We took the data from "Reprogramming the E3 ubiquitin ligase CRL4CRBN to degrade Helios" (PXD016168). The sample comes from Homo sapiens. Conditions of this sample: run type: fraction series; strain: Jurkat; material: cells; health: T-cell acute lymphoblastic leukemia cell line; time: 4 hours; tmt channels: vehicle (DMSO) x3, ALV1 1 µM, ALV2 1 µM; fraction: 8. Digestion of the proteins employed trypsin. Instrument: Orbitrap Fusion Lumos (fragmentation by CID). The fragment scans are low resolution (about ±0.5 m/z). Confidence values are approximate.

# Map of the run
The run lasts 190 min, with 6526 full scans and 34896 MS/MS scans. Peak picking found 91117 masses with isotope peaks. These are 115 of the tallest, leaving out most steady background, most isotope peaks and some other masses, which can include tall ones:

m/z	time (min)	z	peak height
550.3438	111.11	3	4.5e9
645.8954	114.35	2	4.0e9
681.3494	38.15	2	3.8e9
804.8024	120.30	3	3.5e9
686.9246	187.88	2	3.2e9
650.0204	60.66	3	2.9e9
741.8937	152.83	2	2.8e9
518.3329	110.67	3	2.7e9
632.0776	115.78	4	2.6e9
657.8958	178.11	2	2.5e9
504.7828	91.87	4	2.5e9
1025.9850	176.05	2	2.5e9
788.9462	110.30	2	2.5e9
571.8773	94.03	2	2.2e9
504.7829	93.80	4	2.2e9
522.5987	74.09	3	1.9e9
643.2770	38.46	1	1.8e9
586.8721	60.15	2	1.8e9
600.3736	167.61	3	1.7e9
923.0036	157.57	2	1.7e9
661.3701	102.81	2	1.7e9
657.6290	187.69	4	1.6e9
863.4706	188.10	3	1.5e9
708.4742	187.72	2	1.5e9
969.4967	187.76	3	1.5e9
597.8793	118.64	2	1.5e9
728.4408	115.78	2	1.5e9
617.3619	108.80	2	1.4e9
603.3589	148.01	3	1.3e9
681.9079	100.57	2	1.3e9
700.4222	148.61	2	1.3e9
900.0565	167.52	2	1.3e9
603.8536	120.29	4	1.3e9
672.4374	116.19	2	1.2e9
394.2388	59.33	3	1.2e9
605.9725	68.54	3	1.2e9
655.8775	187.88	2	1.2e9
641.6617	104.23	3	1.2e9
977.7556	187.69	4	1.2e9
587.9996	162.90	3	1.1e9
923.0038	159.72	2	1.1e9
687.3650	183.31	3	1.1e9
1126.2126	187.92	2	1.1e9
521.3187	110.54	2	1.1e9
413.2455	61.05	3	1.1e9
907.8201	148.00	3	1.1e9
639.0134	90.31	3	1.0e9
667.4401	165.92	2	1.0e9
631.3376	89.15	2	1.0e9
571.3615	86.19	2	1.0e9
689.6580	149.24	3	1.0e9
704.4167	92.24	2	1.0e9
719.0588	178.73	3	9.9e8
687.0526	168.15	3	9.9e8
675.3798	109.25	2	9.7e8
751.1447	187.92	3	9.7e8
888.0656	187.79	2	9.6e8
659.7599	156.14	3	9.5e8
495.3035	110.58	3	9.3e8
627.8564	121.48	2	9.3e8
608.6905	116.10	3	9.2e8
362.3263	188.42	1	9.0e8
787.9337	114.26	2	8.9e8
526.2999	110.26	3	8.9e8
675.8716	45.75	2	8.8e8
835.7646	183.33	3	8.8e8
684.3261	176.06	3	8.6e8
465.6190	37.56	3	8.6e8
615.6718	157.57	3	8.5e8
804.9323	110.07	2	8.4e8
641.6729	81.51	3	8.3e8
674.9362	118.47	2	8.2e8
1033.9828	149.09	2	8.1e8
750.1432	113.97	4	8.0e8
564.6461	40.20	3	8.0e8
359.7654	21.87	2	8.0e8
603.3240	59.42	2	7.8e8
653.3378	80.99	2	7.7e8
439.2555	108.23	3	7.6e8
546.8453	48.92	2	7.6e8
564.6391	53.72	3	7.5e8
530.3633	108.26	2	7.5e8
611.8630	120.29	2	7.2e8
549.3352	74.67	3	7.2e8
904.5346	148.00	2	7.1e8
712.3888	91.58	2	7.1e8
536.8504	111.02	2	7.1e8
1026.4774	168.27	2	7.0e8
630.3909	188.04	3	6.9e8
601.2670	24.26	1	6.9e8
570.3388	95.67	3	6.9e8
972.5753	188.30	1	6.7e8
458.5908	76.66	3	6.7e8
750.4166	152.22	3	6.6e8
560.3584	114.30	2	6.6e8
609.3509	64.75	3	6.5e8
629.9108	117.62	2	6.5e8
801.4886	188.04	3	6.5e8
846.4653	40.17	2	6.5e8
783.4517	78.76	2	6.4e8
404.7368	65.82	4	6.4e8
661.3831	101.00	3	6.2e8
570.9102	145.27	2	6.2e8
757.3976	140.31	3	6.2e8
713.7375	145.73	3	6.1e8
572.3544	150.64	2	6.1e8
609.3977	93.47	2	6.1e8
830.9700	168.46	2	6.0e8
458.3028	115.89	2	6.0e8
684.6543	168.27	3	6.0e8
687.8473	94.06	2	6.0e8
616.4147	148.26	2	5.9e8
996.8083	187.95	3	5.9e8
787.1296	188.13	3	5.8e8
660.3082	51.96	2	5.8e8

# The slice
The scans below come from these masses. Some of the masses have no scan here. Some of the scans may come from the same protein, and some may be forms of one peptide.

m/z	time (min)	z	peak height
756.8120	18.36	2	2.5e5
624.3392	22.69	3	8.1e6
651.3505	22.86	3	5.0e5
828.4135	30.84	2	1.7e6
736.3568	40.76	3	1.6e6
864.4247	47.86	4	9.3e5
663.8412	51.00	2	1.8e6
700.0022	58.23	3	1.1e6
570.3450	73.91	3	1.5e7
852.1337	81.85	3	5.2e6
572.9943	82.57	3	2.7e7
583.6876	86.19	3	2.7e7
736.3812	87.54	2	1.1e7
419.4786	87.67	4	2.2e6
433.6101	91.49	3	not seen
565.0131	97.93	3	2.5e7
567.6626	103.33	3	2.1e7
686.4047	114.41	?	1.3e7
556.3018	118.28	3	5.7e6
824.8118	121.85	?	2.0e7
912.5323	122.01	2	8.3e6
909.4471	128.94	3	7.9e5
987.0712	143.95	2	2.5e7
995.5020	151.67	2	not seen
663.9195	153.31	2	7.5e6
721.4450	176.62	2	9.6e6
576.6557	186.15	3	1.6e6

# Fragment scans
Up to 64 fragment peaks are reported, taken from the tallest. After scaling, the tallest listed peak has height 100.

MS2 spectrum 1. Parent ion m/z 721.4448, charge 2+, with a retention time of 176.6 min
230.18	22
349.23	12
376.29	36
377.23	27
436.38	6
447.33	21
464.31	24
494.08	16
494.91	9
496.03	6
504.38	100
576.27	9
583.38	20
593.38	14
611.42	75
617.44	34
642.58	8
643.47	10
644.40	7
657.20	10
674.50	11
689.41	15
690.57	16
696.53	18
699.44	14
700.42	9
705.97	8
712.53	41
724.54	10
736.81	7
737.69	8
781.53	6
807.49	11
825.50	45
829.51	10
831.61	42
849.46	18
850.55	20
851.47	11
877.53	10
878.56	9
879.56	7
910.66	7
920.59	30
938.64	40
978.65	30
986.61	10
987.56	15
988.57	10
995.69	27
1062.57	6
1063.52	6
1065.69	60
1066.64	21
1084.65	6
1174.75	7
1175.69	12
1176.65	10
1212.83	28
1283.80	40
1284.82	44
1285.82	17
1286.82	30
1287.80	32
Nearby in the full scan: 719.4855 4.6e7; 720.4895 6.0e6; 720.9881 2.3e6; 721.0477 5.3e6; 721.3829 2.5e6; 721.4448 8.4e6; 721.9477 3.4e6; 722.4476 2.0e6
Top candidate: (+229.16)-FSFITLGAK(+229.16) (prob. 99%)
From: Signal-induced proliferation-associated 1-like protein 2 (SIPA1L2, Q9P2F8)
Peak labels: a1 = 349.23, y1 = 376.29, b1 = 377.23, a2 = 436.38, y2 = 447.33, b2 = 464.31, y3 = 504.38, a3 = 583.38, b3-18 = 593.38, b3 = 611.42, y4 = 617.44, precursor-18^2 = 712.53, b4 = 724.54, b5-18 = 807.49, b5 = 825.50, y6 = 831.61, a6 = 910.66, b6-18 = 920.59, b6 = 938.64, y7 = 978.65, b7 = 995.69, y8 = 1065.69

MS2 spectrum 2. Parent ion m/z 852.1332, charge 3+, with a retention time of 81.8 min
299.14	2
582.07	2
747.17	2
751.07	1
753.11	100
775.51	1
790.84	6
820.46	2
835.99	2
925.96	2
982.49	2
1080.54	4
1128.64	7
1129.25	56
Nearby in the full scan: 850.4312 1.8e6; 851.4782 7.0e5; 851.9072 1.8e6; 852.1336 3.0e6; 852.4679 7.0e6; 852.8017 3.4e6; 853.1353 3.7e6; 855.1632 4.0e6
Top candidate: NALPPVLTTVNGQSPPEHSAPAK(+229.16) (prob. 60%) or anything else (prob. 40%)
From: La-related protein 1 (LARP1, Q6PKG0), if the peptide is right
Peak labels: b3 = 299.14, y9^2 = 582.07, y20^3 = 753.11, y21^3 = 790.84, y16^2 = 925.96, y17^2 = 982.49, y19^2 = 1080.54, y20^2 = 1128.64

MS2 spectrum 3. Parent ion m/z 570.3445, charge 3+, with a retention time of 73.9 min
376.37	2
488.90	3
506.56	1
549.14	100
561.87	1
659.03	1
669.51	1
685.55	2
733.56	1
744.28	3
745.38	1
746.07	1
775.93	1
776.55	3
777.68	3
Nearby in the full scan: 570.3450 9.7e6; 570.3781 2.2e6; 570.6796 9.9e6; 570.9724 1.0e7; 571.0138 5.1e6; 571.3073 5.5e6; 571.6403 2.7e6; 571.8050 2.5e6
Top candidate: (+229.16)-YLQSVRPLM(+15.99)K(+229.16) (prob. 90%)
From: Carnitine O-palmitoyltransferase 1, liver isoform (CPT1A, P50416)
Peak labels: b6^2 = 488.90

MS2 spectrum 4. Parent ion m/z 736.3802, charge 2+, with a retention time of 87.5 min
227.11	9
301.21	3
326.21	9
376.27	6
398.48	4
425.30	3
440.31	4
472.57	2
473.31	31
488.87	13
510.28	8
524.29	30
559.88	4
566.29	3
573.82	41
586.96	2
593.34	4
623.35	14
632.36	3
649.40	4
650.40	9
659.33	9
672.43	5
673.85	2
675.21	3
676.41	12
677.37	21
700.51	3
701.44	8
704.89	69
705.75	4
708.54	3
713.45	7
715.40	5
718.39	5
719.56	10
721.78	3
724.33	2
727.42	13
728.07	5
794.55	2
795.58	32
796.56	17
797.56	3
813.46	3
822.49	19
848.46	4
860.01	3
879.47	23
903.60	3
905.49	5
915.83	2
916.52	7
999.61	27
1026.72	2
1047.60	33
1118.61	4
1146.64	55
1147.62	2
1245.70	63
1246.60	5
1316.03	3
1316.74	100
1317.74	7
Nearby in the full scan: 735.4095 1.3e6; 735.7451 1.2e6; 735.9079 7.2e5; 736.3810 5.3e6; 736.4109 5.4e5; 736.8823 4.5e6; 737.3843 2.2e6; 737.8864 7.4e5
Top candidate: (+229.16)-AGDWYGPAVVAH (prob. 99%)
From: Cysteine protease ATG4C (ATG4C, Q96DT6)
Peak labels: y2 = 227.11, b1 = 301.21, y3 = 326.21, y4 = 425.30, b3 = 473.31, y6 = 593.34, y7-18 = 632.36, y7 = 650.40, b4 = 659.33, precursor-18^2 = 727.42, a5 = 794.55, y8 = 813.46, b5 = 822.49, b6 = 879.47, y9 = 999.61, b8 = 1047.60, a9 = 1118.61, b9 = 1146.64, b9+i = 1147.62, b10 = 1245.70, b10+i = 1246.60, b11 = 1316.74, b11+i = 1317.74

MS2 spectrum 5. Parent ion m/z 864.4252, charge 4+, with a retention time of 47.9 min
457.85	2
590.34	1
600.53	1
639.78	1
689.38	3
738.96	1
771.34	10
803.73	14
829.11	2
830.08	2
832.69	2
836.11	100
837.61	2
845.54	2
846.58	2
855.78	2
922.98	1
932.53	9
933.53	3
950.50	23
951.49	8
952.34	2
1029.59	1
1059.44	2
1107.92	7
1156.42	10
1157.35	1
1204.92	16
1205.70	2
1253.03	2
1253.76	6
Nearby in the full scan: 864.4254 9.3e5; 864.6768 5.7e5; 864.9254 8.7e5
Top candidate: (+229.16)-C(+57.02)EAVSSSPPPPPC(+57.02)AQNPLHPSPSHSAC(+57.02)K(+229.16) (prob. 90%)
From: Homeobox protein Hox-B4 (HOXB4, P17483)
Peak labels: b4 = 689.38, y19^3 = 771.34, y20^3 = 803.73, y21^3 = 836.11, b7-18 = 932.53, b7-18+i = 933.53, b7 = 950.50, b7+i = 951.49, y17^2 = 1059.44, y18^2 = 1107.92, y19^2 = 1156.42, y20^2 = 1204.92, y21^2 = 1253.03

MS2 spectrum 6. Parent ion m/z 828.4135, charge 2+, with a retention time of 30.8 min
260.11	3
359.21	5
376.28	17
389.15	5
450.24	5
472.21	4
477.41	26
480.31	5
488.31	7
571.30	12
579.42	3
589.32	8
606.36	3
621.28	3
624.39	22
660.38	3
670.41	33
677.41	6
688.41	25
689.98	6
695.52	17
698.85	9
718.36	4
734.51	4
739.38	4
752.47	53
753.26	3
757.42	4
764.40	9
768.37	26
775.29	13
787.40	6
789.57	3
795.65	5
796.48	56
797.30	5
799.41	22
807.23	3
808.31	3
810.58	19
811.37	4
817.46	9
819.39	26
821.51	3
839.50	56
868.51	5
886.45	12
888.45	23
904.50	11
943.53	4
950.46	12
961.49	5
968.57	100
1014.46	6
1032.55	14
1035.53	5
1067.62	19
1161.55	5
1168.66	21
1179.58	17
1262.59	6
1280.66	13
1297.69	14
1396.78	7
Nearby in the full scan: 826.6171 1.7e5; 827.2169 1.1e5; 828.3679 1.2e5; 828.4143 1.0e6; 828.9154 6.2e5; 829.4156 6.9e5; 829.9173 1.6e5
Top candidate: VC(+57.02)VETVESGAM(+15.99)TK(+229.16) (prob. 99%)
From: Isocitrate dehydrogenase [NADP], mitochondrial (IDH2, P48735)
Peak labels: b2 = 260.11, b3 = 359.21, y1 = 376.28, y2 = 477.41, b4 = 488.31, b5-18 = 571.30, b5 = 589.32, y3-18 = 606.36, y3 = 624.39, a6 = 660.38, b6-18 = 670.41, y4-18 = 677.41, b6 = 688.41, y4 = 695.52, y11^2 = 698.85, y5-18 = 734.51, y5 = 752.47, b7-18 = 799.41, b7 = 817.46, precursor-18^2 = 819.39, y6-18 = 821.51, y6 = 839.50, b8-18 = 886.45, b8 = 904.50, b9-18 = 943.53, y7-18 = 950.46, b9 = 961.49, y7 = 968.57, b10-18 = 1014.46, b10 = 1032.55, y8 = 1067.62, b11-18 = 1161.55, y9 = 1168.66, b11 = 1179.58, b12-18 = 1262.59, b12 or y10-17 = 1280.66, y10 = 1297.69, y11 = 1396.78

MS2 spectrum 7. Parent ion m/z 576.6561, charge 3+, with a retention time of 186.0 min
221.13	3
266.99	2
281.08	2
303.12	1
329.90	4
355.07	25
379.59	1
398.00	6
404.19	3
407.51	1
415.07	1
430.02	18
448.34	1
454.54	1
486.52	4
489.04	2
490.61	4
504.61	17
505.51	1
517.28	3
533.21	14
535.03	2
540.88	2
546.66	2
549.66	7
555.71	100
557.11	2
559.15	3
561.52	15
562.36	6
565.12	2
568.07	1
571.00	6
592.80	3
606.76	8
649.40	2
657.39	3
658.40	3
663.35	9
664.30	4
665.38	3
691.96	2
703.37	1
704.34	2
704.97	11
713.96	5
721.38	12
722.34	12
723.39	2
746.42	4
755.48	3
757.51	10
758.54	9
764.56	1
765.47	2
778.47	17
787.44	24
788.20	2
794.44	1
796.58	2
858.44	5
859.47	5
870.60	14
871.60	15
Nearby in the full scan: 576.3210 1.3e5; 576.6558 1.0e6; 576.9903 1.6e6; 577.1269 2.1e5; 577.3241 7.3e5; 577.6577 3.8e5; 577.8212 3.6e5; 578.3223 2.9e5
Top candidate: (+229.16)-FALPVLHGFITM(+15.99)H (prob. 99%)
From: Phosphatidylinositol-3-phosphatase SAC1 (SACM1L, Q9NTJ5)
Peak labels: y3 = 404.19, y7^2 = 430.02, y8^2 = 486.52, b7^2 = 504.61, y4 = 517.28, b8^2 = 533.21, b3 = 561.52, b3+i = 562.36, b10^2 = 663.35, y6 = 721.38, b5 = 757.51, b12^2 = 787.44, y7 = 858.44, b6 = 870.60

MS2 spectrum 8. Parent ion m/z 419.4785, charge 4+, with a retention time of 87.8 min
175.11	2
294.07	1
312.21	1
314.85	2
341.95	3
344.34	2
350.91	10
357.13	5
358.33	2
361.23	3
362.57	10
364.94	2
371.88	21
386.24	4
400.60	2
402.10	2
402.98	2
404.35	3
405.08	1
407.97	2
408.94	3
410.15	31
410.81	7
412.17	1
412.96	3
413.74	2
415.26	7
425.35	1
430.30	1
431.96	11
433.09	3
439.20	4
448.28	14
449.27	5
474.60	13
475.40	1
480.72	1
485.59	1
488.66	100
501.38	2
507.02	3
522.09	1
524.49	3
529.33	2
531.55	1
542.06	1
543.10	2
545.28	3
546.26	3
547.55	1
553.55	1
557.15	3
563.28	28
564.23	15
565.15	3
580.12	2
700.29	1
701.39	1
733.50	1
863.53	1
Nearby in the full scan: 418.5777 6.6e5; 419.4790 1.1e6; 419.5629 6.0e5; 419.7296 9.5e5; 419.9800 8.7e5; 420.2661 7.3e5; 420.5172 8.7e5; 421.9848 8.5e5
Top candidate: (+229.16)-RLESFLHDSWR (prob. 99%)
From: Ribosomal protein uL30-like (RPL7L1, Q6DKI1)
Peak labels: y1 = 175.11, y5^2 = 350.91, y2 = 361.23, b7^3 = 371.88, b1 = 386.24, b8^3 = 410.15, b5^2 = 431.96, y3 = 448.28, y3+i = 449.27, b6^2 = 488.66, y8^2 = 524.49, y4-18 = 545.28, y4 = 563.28

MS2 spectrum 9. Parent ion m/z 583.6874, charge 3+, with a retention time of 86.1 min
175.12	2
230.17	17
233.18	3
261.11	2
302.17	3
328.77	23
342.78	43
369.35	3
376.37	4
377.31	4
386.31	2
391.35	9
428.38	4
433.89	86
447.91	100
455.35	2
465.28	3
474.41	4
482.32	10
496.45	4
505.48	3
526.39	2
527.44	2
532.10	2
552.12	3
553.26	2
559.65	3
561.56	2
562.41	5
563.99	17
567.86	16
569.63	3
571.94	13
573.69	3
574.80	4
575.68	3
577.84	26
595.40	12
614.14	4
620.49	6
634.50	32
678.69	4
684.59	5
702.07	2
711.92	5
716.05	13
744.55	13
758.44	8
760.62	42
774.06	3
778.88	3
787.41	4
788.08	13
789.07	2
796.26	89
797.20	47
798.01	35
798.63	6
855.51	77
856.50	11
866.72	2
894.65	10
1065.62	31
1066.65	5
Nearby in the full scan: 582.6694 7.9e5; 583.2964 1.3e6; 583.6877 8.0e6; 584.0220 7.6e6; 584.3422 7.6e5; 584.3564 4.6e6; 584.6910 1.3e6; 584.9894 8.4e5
Top candidate: (+229.16)-PK(+229.16)PIPYIYGSR (prob. 99%)
From: Glucose-6-phosphate 1-dehydrogenase (G6PD, P11413)
Peak labels: y1 = 175.12, y3-17 = 302.17, b2^2 = 342.78, b3^2 = 391.35, y7^2 = 428.38, b4^2 = 447.91, y4-17 = 465.28, y4 = 482.32, b5^2 = 496.45, y5 = 595.40, b7^2 = 634.50, b2 = 684.59, y10^2 = 711.92, b8^2 = 716.05, b9^2 = 744.55, y6 = 758.44, b10^2 = 788.08, y7 = 855.51, y7+i = 856.50, a4 = 866.72, b4 = 894.65, y9 = 1065.62, y9+i = 1066.65

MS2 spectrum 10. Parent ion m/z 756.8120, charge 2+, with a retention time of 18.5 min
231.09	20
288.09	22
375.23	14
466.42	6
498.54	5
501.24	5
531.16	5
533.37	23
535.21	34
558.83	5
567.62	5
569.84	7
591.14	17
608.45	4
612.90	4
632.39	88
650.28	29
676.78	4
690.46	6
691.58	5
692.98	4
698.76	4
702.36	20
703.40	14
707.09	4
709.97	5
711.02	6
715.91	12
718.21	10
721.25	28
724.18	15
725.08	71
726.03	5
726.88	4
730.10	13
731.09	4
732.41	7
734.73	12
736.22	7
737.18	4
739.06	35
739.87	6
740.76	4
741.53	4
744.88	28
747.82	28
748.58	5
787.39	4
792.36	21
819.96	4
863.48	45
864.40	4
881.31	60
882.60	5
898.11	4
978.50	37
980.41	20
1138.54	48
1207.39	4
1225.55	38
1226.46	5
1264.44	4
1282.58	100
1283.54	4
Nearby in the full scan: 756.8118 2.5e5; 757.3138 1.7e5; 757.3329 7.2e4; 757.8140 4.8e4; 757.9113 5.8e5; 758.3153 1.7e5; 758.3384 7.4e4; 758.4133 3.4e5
Top candidate: (+229.16)-SSEVC(+57.02)ADC(+57.02)SGPD (prob. 99%)
From: ARF GTPase-activating protein GIT2 (GIT2, Q14161)
Peak labels: y2 = 231.09, y3 = 288.09, y4 = 375.23, b3 = 533.37, y5 = 535.21, b4 = 632.39, y6 = 650.28, y7 = 721.25, precursor-18^2 = 747.82, b5 = 792.36, b6 = 863.48, b6+i = 864.40, y8 = 881.31, b7 = 978.50, y9 = 980.41, b8 = 1138.54, b9 = 1225.55, b9+i = 1226.46, b10 = 1282.58, b10+i = 1283.54

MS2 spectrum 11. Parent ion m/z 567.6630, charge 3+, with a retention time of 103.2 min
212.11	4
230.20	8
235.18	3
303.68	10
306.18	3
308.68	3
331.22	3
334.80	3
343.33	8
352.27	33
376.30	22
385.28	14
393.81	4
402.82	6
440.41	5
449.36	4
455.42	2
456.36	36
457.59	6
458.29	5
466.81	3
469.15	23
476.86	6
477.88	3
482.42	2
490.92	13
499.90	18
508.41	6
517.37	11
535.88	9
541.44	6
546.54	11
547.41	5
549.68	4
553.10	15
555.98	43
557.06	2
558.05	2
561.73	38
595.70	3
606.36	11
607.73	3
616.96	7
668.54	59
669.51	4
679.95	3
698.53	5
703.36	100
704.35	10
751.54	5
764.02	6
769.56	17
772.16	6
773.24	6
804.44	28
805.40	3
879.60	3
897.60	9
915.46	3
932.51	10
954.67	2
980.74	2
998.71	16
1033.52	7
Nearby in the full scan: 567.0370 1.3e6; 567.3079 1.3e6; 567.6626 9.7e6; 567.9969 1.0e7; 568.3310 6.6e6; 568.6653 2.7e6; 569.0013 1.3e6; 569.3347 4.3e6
Top candidate: (+229.16)-ILIVTQTPHYMR (prob. 99%)
From: La-related protein 1 (LARP1, Q6PKG0)
Peak labels: y3^2 = 235.18, y4^2 = 303.68, y2 = 306.18, b1 = 343.33, y5^2 = 352.27, b5^2 = 385.28, y6^2 = 402.82, b6^2 = 449.36, b2 = 456.36, y7^2 = 466.81, y3 = 469.15, b7-18^2 = 490.92, b7^2 = 499.90, y8^2 = 517.37, a3 = 541.44, precursor-18^3 = 561.73, y4 = 606.36, b9^2 = 616.96, b4 = 668.54, b4+i = 669.51, y11^2 = 679.95, b10^2 = 698.53, y5 = 703.36, y5+i = 704.35, b5-18 = 751.54, b11^2 = 764.02, b5 = 769.56, y6 = 804.44, y6+i = 805.40, b6-18 = 879.60, b6 = 897.60, y7-17 = 915.46, y7 = 932.51, b7 = 998.71, y8 = 1033.52

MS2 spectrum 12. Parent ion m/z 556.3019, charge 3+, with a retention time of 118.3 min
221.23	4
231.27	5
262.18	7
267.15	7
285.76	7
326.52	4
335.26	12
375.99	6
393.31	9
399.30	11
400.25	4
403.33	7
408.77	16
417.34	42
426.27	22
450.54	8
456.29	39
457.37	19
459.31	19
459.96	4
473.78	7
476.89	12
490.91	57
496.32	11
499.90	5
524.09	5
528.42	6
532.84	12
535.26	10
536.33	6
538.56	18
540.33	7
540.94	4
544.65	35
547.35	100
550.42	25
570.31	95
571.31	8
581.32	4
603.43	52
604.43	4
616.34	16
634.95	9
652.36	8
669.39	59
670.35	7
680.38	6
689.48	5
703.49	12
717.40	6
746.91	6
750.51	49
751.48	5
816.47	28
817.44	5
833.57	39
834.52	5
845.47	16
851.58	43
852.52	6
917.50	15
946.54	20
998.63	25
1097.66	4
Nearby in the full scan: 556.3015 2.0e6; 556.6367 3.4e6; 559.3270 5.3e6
Top candidate: (+229.16)-YPLFTFVNGHSR (prob. 99%)
From: Cysteine protease ATG4C (ATG4C, Q96DT6)
Peak labels: y2 = 262.18, y5^2 = 285.76, y6^2 = 335.26, b1 = 393.31, y3 = 399.30, y3+i = 400.25, y7^2 = 408.77, y4 = 456.29, y8^2 = 459.31, b6-18^2 = 490.91, b6^2 = 499.90, y9^2 = 532.84, b7-18^2 = 540.33, precursor-18^3 = 550.42, y5 = 570.31, y5+i = 571.31, b3 = 603.43, b3+i = 604.43, b9^2 = 634.95, y6-17 = 652.36, y6 = 669.39, y6+i = 670.35, b10^2 = 703.49, b11^2 = 746.91, b4 = 750.51, b4+i = 751.48, y7 = 816.47, y7+i = 817.44, b5-18 = 833.57, b5-18+i = 834.52, b5 = 851.58, b5+i = 852.52, y8 = 917.50, b6 = 998.63, b7 = 1097.66

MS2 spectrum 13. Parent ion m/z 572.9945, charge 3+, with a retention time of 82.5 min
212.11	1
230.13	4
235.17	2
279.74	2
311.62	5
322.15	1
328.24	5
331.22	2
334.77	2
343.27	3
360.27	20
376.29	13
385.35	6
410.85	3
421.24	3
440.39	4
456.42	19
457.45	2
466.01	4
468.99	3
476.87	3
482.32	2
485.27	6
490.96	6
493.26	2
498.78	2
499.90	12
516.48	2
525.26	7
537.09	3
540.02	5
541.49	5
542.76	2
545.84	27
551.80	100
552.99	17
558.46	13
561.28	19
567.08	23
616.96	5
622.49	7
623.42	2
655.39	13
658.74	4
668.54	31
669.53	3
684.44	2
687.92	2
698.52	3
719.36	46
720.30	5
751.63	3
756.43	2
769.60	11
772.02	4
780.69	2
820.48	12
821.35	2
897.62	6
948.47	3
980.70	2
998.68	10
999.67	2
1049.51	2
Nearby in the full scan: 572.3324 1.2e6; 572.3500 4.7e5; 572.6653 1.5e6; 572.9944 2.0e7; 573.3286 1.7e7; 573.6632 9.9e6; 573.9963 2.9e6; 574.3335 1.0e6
Relative to scan 11, the neutral mass is about 15.99 Da heavier. The peaks in common include scan 11's b2, b4, b5, b6, b7, b7^2, b9^2 and b10^2. Moved by the same mass, divided by the ion's charge: that scan's b11^2 to 772.02, y2 to 322.15, y3 to 485.27, y5 to 719.36, y5^2 to 360.27.
Top candidate: (+229.16)-ILIVTQTPHYM(+15.99)R (prob. 99%)
From: La-related protein 1 (LARP1, Q6PKG0)
Peak labels: y2 = 322.15, b1 = 343.27, y5^2 = 360.27, y6^2 = 410.85, b6-18^2 = 440.39, b2 = 456.42, b2+i = 457.45, y3 = 485.27, b7-18^2 = 490.96, b7^2 = 499.90, y8^2 = 525.26, a3 = 541.49, precursor-18^3 = 567.08, b9^2 = 616.96, b4 = 668.54, b4+i = 669.53, b10^2 = 698.52, y5 = 719.36, y5+i = 720.30, b5-18 = 751.63, b5 = 769.60, b11^2 = 772.02, y6 = 820.48, y6+i = 821.35, b6 = 897.62, y7 = 948.47, b7 = 998.68, b7+i = 999.67, y8 = 1049.51

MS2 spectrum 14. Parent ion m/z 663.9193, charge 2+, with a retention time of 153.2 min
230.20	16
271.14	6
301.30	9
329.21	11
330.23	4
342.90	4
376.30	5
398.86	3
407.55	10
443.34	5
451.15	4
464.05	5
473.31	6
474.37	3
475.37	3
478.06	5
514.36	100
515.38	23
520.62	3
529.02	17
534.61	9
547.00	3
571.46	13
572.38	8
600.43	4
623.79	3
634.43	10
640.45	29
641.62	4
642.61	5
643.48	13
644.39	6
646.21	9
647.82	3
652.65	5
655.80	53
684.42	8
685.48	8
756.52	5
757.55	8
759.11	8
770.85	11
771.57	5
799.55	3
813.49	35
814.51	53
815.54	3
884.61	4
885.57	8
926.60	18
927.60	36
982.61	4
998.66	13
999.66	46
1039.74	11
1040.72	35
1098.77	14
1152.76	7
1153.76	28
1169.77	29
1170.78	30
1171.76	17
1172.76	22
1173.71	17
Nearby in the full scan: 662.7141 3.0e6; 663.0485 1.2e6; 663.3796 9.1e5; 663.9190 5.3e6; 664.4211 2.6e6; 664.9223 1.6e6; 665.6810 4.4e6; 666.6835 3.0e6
Top candidate: (+229.16)-VNQLELILR (prob. 99%)
From: Signal-induced proliferation-associated 1-like protein 2 (SIPA1L2, Q9P2F8)
Peak labels: y2-17 = 271.14, a1 = 301.30, b1 = 329.21, b2 = 443.34, y4 = 514.36, y4+i = 515.38, b3 = 571.46, y5 = 643.48, y5+i = 644.39, precursor-17^2 = 655.80, b4 = 684.42, y6 = 756.52, b5 = 813.49, y7 = 884.61, b6 = 926.60, y8 = 998.66, b7 = 1039.74, b8 = 1152.76

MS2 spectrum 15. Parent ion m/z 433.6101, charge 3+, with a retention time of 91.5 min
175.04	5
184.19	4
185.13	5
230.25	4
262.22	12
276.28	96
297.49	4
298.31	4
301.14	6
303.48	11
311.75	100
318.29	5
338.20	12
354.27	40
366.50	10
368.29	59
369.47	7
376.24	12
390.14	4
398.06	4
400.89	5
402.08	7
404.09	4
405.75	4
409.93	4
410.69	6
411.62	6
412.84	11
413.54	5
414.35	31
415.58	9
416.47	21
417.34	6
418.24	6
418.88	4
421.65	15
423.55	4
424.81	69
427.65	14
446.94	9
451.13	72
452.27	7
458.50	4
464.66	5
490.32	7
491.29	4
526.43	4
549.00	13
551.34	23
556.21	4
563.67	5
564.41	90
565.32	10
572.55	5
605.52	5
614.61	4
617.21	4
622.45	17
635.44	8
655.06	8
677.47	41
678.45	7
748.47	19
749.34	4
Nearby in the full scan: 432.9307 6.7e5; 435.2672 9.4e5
Top candidate: (+229.16)-AIHAILLYR (prob. 99%)
From: Carnitine O-palmitoyltransferase 1, liver isoform (CPT1A, P50416)
Peak labels: b3^2 = 276.28, b1 = 301.14, b4^2 = 311.75, y2 = 338.20, b5^2 = 368.29, b2 = 414.35, b6^2 = 424.81, precursor-18^3 = 427.65, y3 = 451.13, y3+i = 452.27, b3 = 551.34, y4 = 564.41, y4+i = 565.32, b4 = 622.45, y5 = 677.47, y5+i = 678.45, y6 = 748.47, y6+i = 749.34

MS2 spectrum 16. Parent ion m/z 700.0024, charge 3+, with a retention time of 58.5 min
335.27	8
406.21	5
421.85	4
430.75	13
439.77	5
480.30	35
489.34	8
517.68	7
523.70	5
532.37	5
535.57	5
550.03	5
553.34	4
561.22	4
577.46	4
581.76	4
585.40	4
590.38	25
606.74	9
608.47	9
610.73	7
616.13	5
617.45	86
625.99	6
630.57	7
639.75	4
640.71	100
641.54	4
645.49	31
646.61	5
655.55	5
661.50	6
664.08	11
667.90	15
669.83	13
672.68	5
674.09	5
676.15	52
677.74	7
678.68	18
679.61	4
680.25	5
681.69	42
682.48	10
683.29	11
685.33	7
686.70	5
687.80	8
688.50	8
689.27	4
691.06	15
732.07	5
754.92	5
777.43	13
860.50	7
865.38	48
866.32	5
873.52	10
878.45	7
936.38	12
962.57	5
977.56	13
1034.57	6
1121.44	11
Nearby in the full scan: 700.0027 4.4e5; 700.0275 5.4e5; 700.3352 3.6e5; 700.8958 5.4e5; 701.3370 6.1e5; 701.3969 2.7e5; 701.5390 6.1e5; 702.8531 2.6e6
Top candidate: (+229.16)-SPYTVTVGQAC(+57.02)N(+0.98)PSAC(+57.02)R (prob. 99%)
From: Filamin-A (FLNA, P21333)
Peak labels: y2 = 335.27, y3 = 406.21, y10^2 = 561.22, b3 = 577.46, y5 = 590.38, b10-18^2 = 608.47, y11^2 = 610.73, b10^2 = 617.45, b11-18^2 = 688.50, b12^2 = 754.92, b5 = 777.43, b6-18 = 860.50, y7 = 865.38, y7+i = 866.32, b15-18^2 = 873.52, b6 = 878.45, y8 = 936.38, b16^2 = 962.57, b7 = 977.56, b8 = 1034.57, y10 = 1121.44

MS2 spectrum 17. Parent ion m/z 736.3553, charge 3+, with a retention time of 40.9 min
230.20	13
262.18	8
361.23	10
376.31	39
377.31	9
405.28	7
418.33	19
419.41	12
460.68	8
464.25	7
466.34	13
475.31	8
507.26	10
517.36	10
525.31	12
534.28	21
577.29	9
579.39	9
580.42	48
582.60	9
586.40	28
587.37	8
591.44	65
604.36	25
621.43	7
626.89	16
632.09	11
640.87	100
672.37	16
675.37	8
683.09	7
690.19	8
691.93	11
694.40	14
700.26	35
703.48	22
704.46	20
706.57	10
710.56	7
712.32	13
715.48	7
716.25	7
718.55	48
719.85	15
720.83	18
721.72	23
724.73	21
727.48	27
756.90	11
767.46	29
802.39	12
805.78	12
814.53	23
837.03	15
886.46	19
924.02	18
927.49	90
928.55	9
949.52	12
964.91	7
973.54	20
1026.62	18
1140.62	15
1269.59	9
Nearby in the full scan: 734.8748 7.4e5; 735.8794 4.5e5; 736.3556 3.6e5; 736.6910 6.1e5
Top candidate: (+229.16)-VHNPC(+57.02)TENVC(+57.02)YSVGVSR (prob. 99%)
From: Signal-induced proliferation-associated 1-like protein 2 (SIPA1L2, Q9P2F8)
Peak labels: y2 = 262.18, y3 = 361.23, y4 = 418.33, y8^2 = 464.25, b2 = 466.34, y5 = 517.36, b7^2 = 534.28, b3 = 580.42, y6-18 = 586.40, b8^2 = 591.44, y6 = 604.36, b9-18^2 = 632.09, b9^2 = 640.87, b10^2 = 720.83, y13-18^2 = 756.90, y7 = 767.46, b11^2 = 802.39, y14^2 = 814.53, b12-18^2 = 837.03, b13-18^2 = 886.46, b14^2 = 924.02, y8 = 927.49, y8+i = 928.55, b15^2 = 973.54, y9 = 1026.62, y10 = 1140.62, y11 = 1269.59

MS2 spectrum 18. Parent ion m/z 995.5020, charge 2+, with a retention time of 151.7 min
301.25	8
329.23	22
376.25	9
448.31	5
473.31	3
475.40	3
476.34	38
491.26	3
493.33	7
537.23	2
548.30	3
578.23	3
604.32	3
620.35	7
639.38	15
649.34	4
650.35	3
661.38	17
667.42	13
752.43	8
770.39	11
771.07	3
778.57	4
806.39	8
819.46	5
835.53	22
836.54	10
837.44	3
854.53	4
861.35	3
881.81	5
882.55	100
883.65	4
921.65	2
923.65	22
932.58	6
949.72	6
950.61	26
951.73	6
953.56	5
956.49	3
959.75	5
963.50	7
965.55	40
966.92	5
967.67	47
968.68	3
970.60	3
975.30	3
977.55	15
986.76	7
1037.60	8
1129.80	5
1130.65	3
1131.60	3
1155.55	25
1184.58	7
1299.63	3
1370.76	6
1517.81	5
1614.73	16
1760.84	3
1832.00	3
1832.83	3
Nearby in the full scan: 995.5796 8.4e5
Top candidate: (+229.16)-NEFWFSDGSLSDK(+229.16) (prob. 99%)
From: Signal-induced proliferation-associated 1-like protein 2 (SIPA1L2, Q9P2F8)
Peak labels: y1 = 376.25, y2 = 491.26, y3 = 578.23, b3 = 620.35, y5 = 778.57, b4 = 806.39, y6 = 835.53, y6+i = 836.54, y7-18 = 932.58, y7 = 950.61, y7+i = 951.73, b5 = 953.56, y8 = 1037.60, b7 = 1155.55, b9 = 1299.63, y10 = 1370.76, y11 = 1517.81, b12 = 1614.73

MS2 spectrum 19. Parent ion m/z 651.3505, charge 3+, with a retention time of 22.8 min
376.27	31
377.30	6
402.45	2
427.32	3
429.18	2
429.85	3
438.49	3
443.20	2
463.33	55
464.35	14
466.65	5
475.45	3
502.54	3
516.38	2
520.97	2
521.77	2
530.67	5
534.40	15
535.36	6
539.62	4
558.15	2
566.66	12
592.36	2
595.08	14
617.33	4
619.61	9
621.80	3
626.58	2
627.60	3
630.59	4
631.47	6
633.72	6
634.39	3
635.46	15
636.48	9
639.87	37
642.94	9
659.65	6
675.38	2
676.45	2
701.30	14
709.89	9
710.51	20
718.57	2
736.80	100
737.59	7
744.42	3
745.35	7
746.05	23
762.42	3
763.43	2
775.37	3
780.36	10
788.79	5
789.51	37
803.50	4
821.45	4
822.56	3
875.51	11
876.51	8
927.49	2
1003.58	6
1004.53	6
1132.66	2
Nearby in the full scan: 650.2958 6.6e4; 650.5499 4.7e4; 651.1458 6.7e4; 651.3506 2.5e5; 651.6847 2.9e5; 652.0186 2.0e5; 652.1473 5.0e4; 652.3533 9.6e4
Top candidate: (+229.16)-QDTTSIQQGETASK(+229.16) (prob. 99%)
From: CMP-sialic acid transporter (SLC35A1, P78382)
Peak labels: y1 = 376.27, y1+i = 377.30, y2 = 463.33, y2+i = 464.35, y7^2 = 475.45, y3-18 = 516.38, y3 = 534.40, y3+i = 535.36, b8^2 = 566.66, b9^2 = 595.08, y4 = 635.46, b4 = 675.38, b11^2 = 709.89, b5-18 = 744.42, b5 = 762.42, b13-18^2 or b13-17^2 = 780.36, y6-18 = 803.50, y6 = 821.45, b6 = 875.51, b6+i = 876.51, b7 = 1003.58

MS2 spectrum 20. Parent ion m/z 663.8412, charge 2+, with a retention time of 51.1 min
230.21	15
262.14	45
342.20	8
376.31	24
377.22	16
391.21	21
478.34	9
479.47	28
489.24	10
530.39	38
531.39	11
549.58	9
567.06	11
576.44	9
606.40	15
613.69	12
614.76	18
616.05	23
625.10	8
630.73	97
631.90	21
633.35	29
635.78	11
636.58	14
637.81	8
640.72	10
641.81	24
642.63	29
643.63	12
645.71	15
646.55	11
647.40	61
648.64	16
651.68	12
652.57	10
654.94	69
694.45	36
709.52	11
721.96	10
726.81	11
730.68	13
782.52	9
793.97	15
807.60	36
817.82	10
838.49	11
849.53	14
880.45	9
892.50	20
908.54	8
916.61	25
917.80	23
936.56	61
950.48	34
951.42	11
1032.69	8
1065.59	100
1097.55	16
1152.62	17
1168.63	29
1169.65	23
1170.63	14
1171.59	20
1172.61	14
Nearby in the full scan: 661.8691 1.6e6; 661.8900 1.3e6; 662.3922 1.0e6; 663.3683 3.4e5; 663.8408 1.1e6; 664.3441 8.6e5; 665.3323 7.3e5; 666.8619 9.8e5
Top candidate: (+229.16)-FTSELEESR (prob. 99%)
From: Signal-induced proliferation-associated 1-like protein 2 (SIPA1L2, Q9P2F8)
Peak labels: y2 = 262.14, y3 = 391.21, b2 = 478.34, y5 = 633.35, precursor-18^2 = 654.94, b4 = 694.45, b5 = 807.60, y7 = 849.53, a6 = 908.54, b6 = 936.56, y8 = 950.48, y8+i = 951.42, b7 = 1065.59, b8 = 1152.62

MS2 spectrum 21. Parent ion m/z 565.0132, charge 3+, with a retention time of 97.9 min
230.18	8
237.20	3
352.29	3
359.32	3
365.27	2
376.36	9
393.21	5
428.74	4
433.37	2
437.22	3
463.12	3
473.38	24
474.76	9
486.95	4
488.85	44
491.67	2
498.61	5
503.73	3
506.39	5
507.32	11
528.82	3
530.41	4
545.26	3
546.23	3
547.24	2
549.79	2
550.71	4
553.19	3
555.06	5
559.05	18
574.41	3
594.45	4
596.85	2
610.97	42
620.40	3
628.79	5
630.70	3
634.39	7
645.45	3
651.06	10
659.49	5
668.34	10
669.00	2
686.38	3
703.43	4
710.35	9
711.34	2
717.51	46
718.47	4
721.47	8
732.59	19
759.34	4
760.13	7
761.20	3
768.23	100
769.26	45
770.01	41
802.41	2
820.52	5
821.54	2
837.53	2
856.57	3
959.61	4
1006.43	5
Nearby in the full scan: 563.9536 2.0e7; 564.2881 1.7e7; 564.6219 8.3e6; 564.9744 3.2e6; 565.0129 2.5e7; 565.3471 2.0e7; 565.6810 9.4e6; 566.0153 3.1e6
Top candidate: (+229.16)-YLQSVRPLMK(+229.16) (prob. 99%)
From: Carnitine O-palmitoyltransferase 1, liver isoform (CPT1A, P50416)
Peak labels: a1 = 365.27, y1 = 376.36, b1 = 393.21, y6^2 = 486.95, b6^2 = 488.85, b2 = 506.39, y2 = 507.32, y7^2 = 530.41, precursor-18^3 = 559.05, y3 = 620.40, b3 = 634.39, y9^2 = 651.06, b9^2 = 659.49, b4-18 = 703.43, y4 = 717.51, y4+i = 718.47, b4 = 721.47, b5 = 820.52, b5+i = 821.54, b6-17 = 959.61

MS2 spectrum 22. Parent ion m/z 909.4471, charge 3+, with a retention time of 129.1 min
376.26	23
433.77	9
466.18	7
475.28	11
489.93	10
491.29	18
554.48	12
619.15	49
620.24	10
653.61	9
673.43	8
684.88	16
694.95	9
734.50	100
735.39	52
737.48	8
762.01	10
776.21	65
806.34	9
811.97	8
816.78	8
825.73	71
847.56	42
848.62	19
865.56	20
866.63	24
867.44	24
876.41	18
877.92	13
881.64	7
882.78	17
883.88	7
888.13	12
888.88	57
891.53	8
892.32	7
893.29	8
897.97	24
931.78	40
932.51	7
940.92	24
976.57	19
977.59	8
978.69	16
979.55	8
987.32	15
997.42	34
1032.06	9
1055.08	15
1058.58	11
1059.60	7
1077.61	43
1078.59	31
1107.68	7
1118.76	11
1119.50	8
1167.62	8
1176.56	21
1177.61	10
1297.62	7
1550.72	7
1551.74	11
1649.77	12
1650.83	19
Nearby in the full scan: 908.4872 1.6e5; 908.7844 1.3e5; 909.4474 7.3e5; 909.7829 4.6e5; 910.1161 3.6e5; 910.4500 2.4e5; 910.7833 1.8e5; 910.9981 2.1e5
Top candidate: (+229.16)-VHSPSGALEEC(+47.98)YVTEIDQDK(+229.16) (prob. 85%) or anything else (prob. 15%)
From: Filamin-A (FLNA, P21333)
Peak labels: y1 = 376.26, b2 = 466.18, b8^2 = 489.93, y2 = 491.29, b9^2 = 554.48, b10^2 = 619.15, y4 = 734.50, y4+i = 735.39, b5 = 737.48, b12^2 = 776.21, b13^2 = 825.73, y5 = 847.56, y5+i = 848.62, b7 = 865.56, b14^2 = 876.41, y13^2 = 931.78, b15^2 = 940.92, y6 = 976.57, y6+i = 977.59, b8 = 978.69, b8+i = 979.55, b16^2 = 997.42, y7 = 1077.61, y7+i = 1078.59, b9 = 1107.68, b18^2 = 1118.76, b12 = 1550.72, b13 = 1649.77

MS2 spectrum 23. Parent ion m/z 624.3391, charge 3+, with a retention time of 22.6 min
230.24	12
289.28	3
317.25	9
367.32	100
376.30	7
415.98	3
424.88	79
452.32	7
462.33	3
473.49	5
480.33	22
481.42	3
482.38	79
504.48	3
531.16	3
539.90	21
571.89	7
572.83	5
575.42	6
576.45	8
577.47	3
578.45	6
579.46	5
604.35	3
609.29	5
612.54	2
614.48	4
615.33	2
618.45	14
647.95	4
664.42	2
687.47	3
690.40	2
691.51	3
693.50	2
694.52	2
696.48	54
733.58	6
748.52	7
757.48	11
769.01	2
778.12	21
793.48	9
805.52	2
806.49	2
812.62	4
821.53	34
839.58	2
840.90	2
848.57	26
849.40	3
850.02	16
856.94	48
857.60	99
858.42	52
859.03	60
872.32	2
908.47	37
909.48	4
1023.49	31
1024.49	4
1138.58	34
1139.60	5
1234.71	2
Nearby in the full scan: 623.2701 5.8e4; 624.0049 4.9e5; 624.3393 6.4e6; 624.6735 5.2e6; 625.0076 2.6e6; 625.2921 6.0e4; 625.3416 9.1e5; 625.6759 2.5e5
Top candidate: (+229.16)-SYPSEDDDK(+229.16)K(+229.16) (prob. 99%)
From: Chromobox protein homolog 1 (CBX1, P83916)
Peak labels: a1 = 289.28, b1 = 317.25, y2^2 = 367.32, y1 = 376.30, y3^2 = 424.88, a2 = 452.32, b2-18 = 462.33, b2 = 480.33, b2+i = 481.42, y4^2 = 482.38, y5^2 = 539.90, y6^2 = 604.35, precursor-18^3 = 618.45, y7^2 = 647.95, b4 = 664.42, y8^2 = 696.48, y2 = 733.58, b9^2 = 748.52, y9^2 = 778.12, b5 = 793.48, y3 = 848.57, y3+i = 849.40, b6 = 908.47, b6+i = 909.48, b7 = 1023.49, b7+i = 1024.49, b8 = 1138.58, b8+i = 1139.60

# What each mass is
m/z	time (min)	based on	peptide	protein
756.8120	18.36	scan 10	(+229.16)-SSEVC(+57.02)ADC(+57.02)SGPD	GIT2
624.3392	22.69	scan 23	(+229.16)-SYPSEDDDK(+229.16)K(+229.16)	CBX1
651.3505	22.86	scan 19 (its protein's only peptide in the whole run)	(+229.16)-QDTTSIQQGETASK(+229.16)	SLC35A1 (rests on one peptide)
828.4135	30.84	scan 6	VC(+57.02)VETVESGAM(+15.99)TK(+229.16)	IDH2
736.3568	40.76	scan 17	(+229.16)-VHNPC(+57.02)TENVC(+57.02)YSVGVSR	SIPA1L2
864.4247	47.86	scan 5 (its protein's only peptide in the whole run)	(+229.16)-C(+57.02)EAVSSSPPPPPC(+57.02)AQNPLHPSPSHSAC(+57.02)K(+229.16)	HOXB4 (rests on one peptide)
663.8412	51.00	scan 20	(+229.16)-FTSELEESR	SIPA1L2
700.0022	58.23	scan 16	(+229.16)-SPYTVTVGQAC(+57.02)N(+0.98)PSAC(+57.02)R	FLNA
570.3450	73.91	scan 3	(+229.16)-YLQSVRPLM(+15.99)K(+229.16)	CPT1A
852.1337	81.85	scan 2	NALPPVLTTVNGQSPPEHSAPAK(+229.16) (uncertain)	LARP1, if the peptide is right
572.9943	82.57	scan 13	(+229.16)-ILIVTQTPHYM(+15.99)R	LARP1
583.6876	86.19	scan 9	(+229.16)-PK(+229.16)PIPYIYGSR	G6PD
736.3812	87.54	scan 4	(+229.16)-AGDWYGPAVVAH	ATG4C
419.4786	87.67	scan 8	(+229.16)-RLESFLHDSWR	RPL7L1
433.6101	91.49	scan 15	(+229.16)-AIHAILLYR	CPT1A
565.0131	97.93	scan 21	(+229.16)-YLQSVRPLMK(+229.16)	CPT1A
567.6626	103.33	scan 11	(+229.16)-ILIVTQTPHYMR	LARP1
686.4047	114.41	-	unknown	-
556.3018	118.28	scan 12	(+229.16)-YPLFTFVNGHSR	ATG4C
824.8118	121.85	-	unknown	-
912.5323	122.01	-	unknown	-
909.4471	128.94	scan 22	(+229.16)-VHSPSGALEEC(+47.98)YVTEIDQDK(+229.16)	FLNA
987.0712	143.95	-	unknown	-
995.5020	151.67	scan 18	(+229.16)-NEFWFSDGSLSDK(+229.16)	SIPA1L2
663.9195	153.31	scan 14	(+229.16)-VNQLELILR	SIPA1L2
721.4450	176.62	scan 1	(+229.16)-FSFITLGAK(+229.16)	SIPA1L2
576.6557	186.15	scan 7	(+229.16)-FALPVLHGFITM(+15.99)H	SACM1L

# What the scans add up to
- Scans 1, 14, 17, 18 and 20: 5 peptides of Signal-induced proliferation-associated 1-like protein 2 (SIPA1L2, Q9P2F8). These scans cover residues 307-315, 737-753, 828-836, 1544-1556 and 1658-1666 of its 1722 residues.
- Scans 3, 15 and 21: 2 peptides of Carnitine O-palmitoyltransferase 1, liver isoform (CPT1A, P50416). These scans cover residues 186-195 and 275-283 of its 773 residues.
- Scans 4 and 12: 2 peptides of Cysteine protease ATG4C (ATG4C, Q96DT6). These scans cover residues 228-239 and 413-424 of its 458 residues.
- Scans 16 and 22: 2 peptides of Filamin-A (FLNA, P21333). These scans cover residues 468-484 and 2368-2387 of its 2647 residues.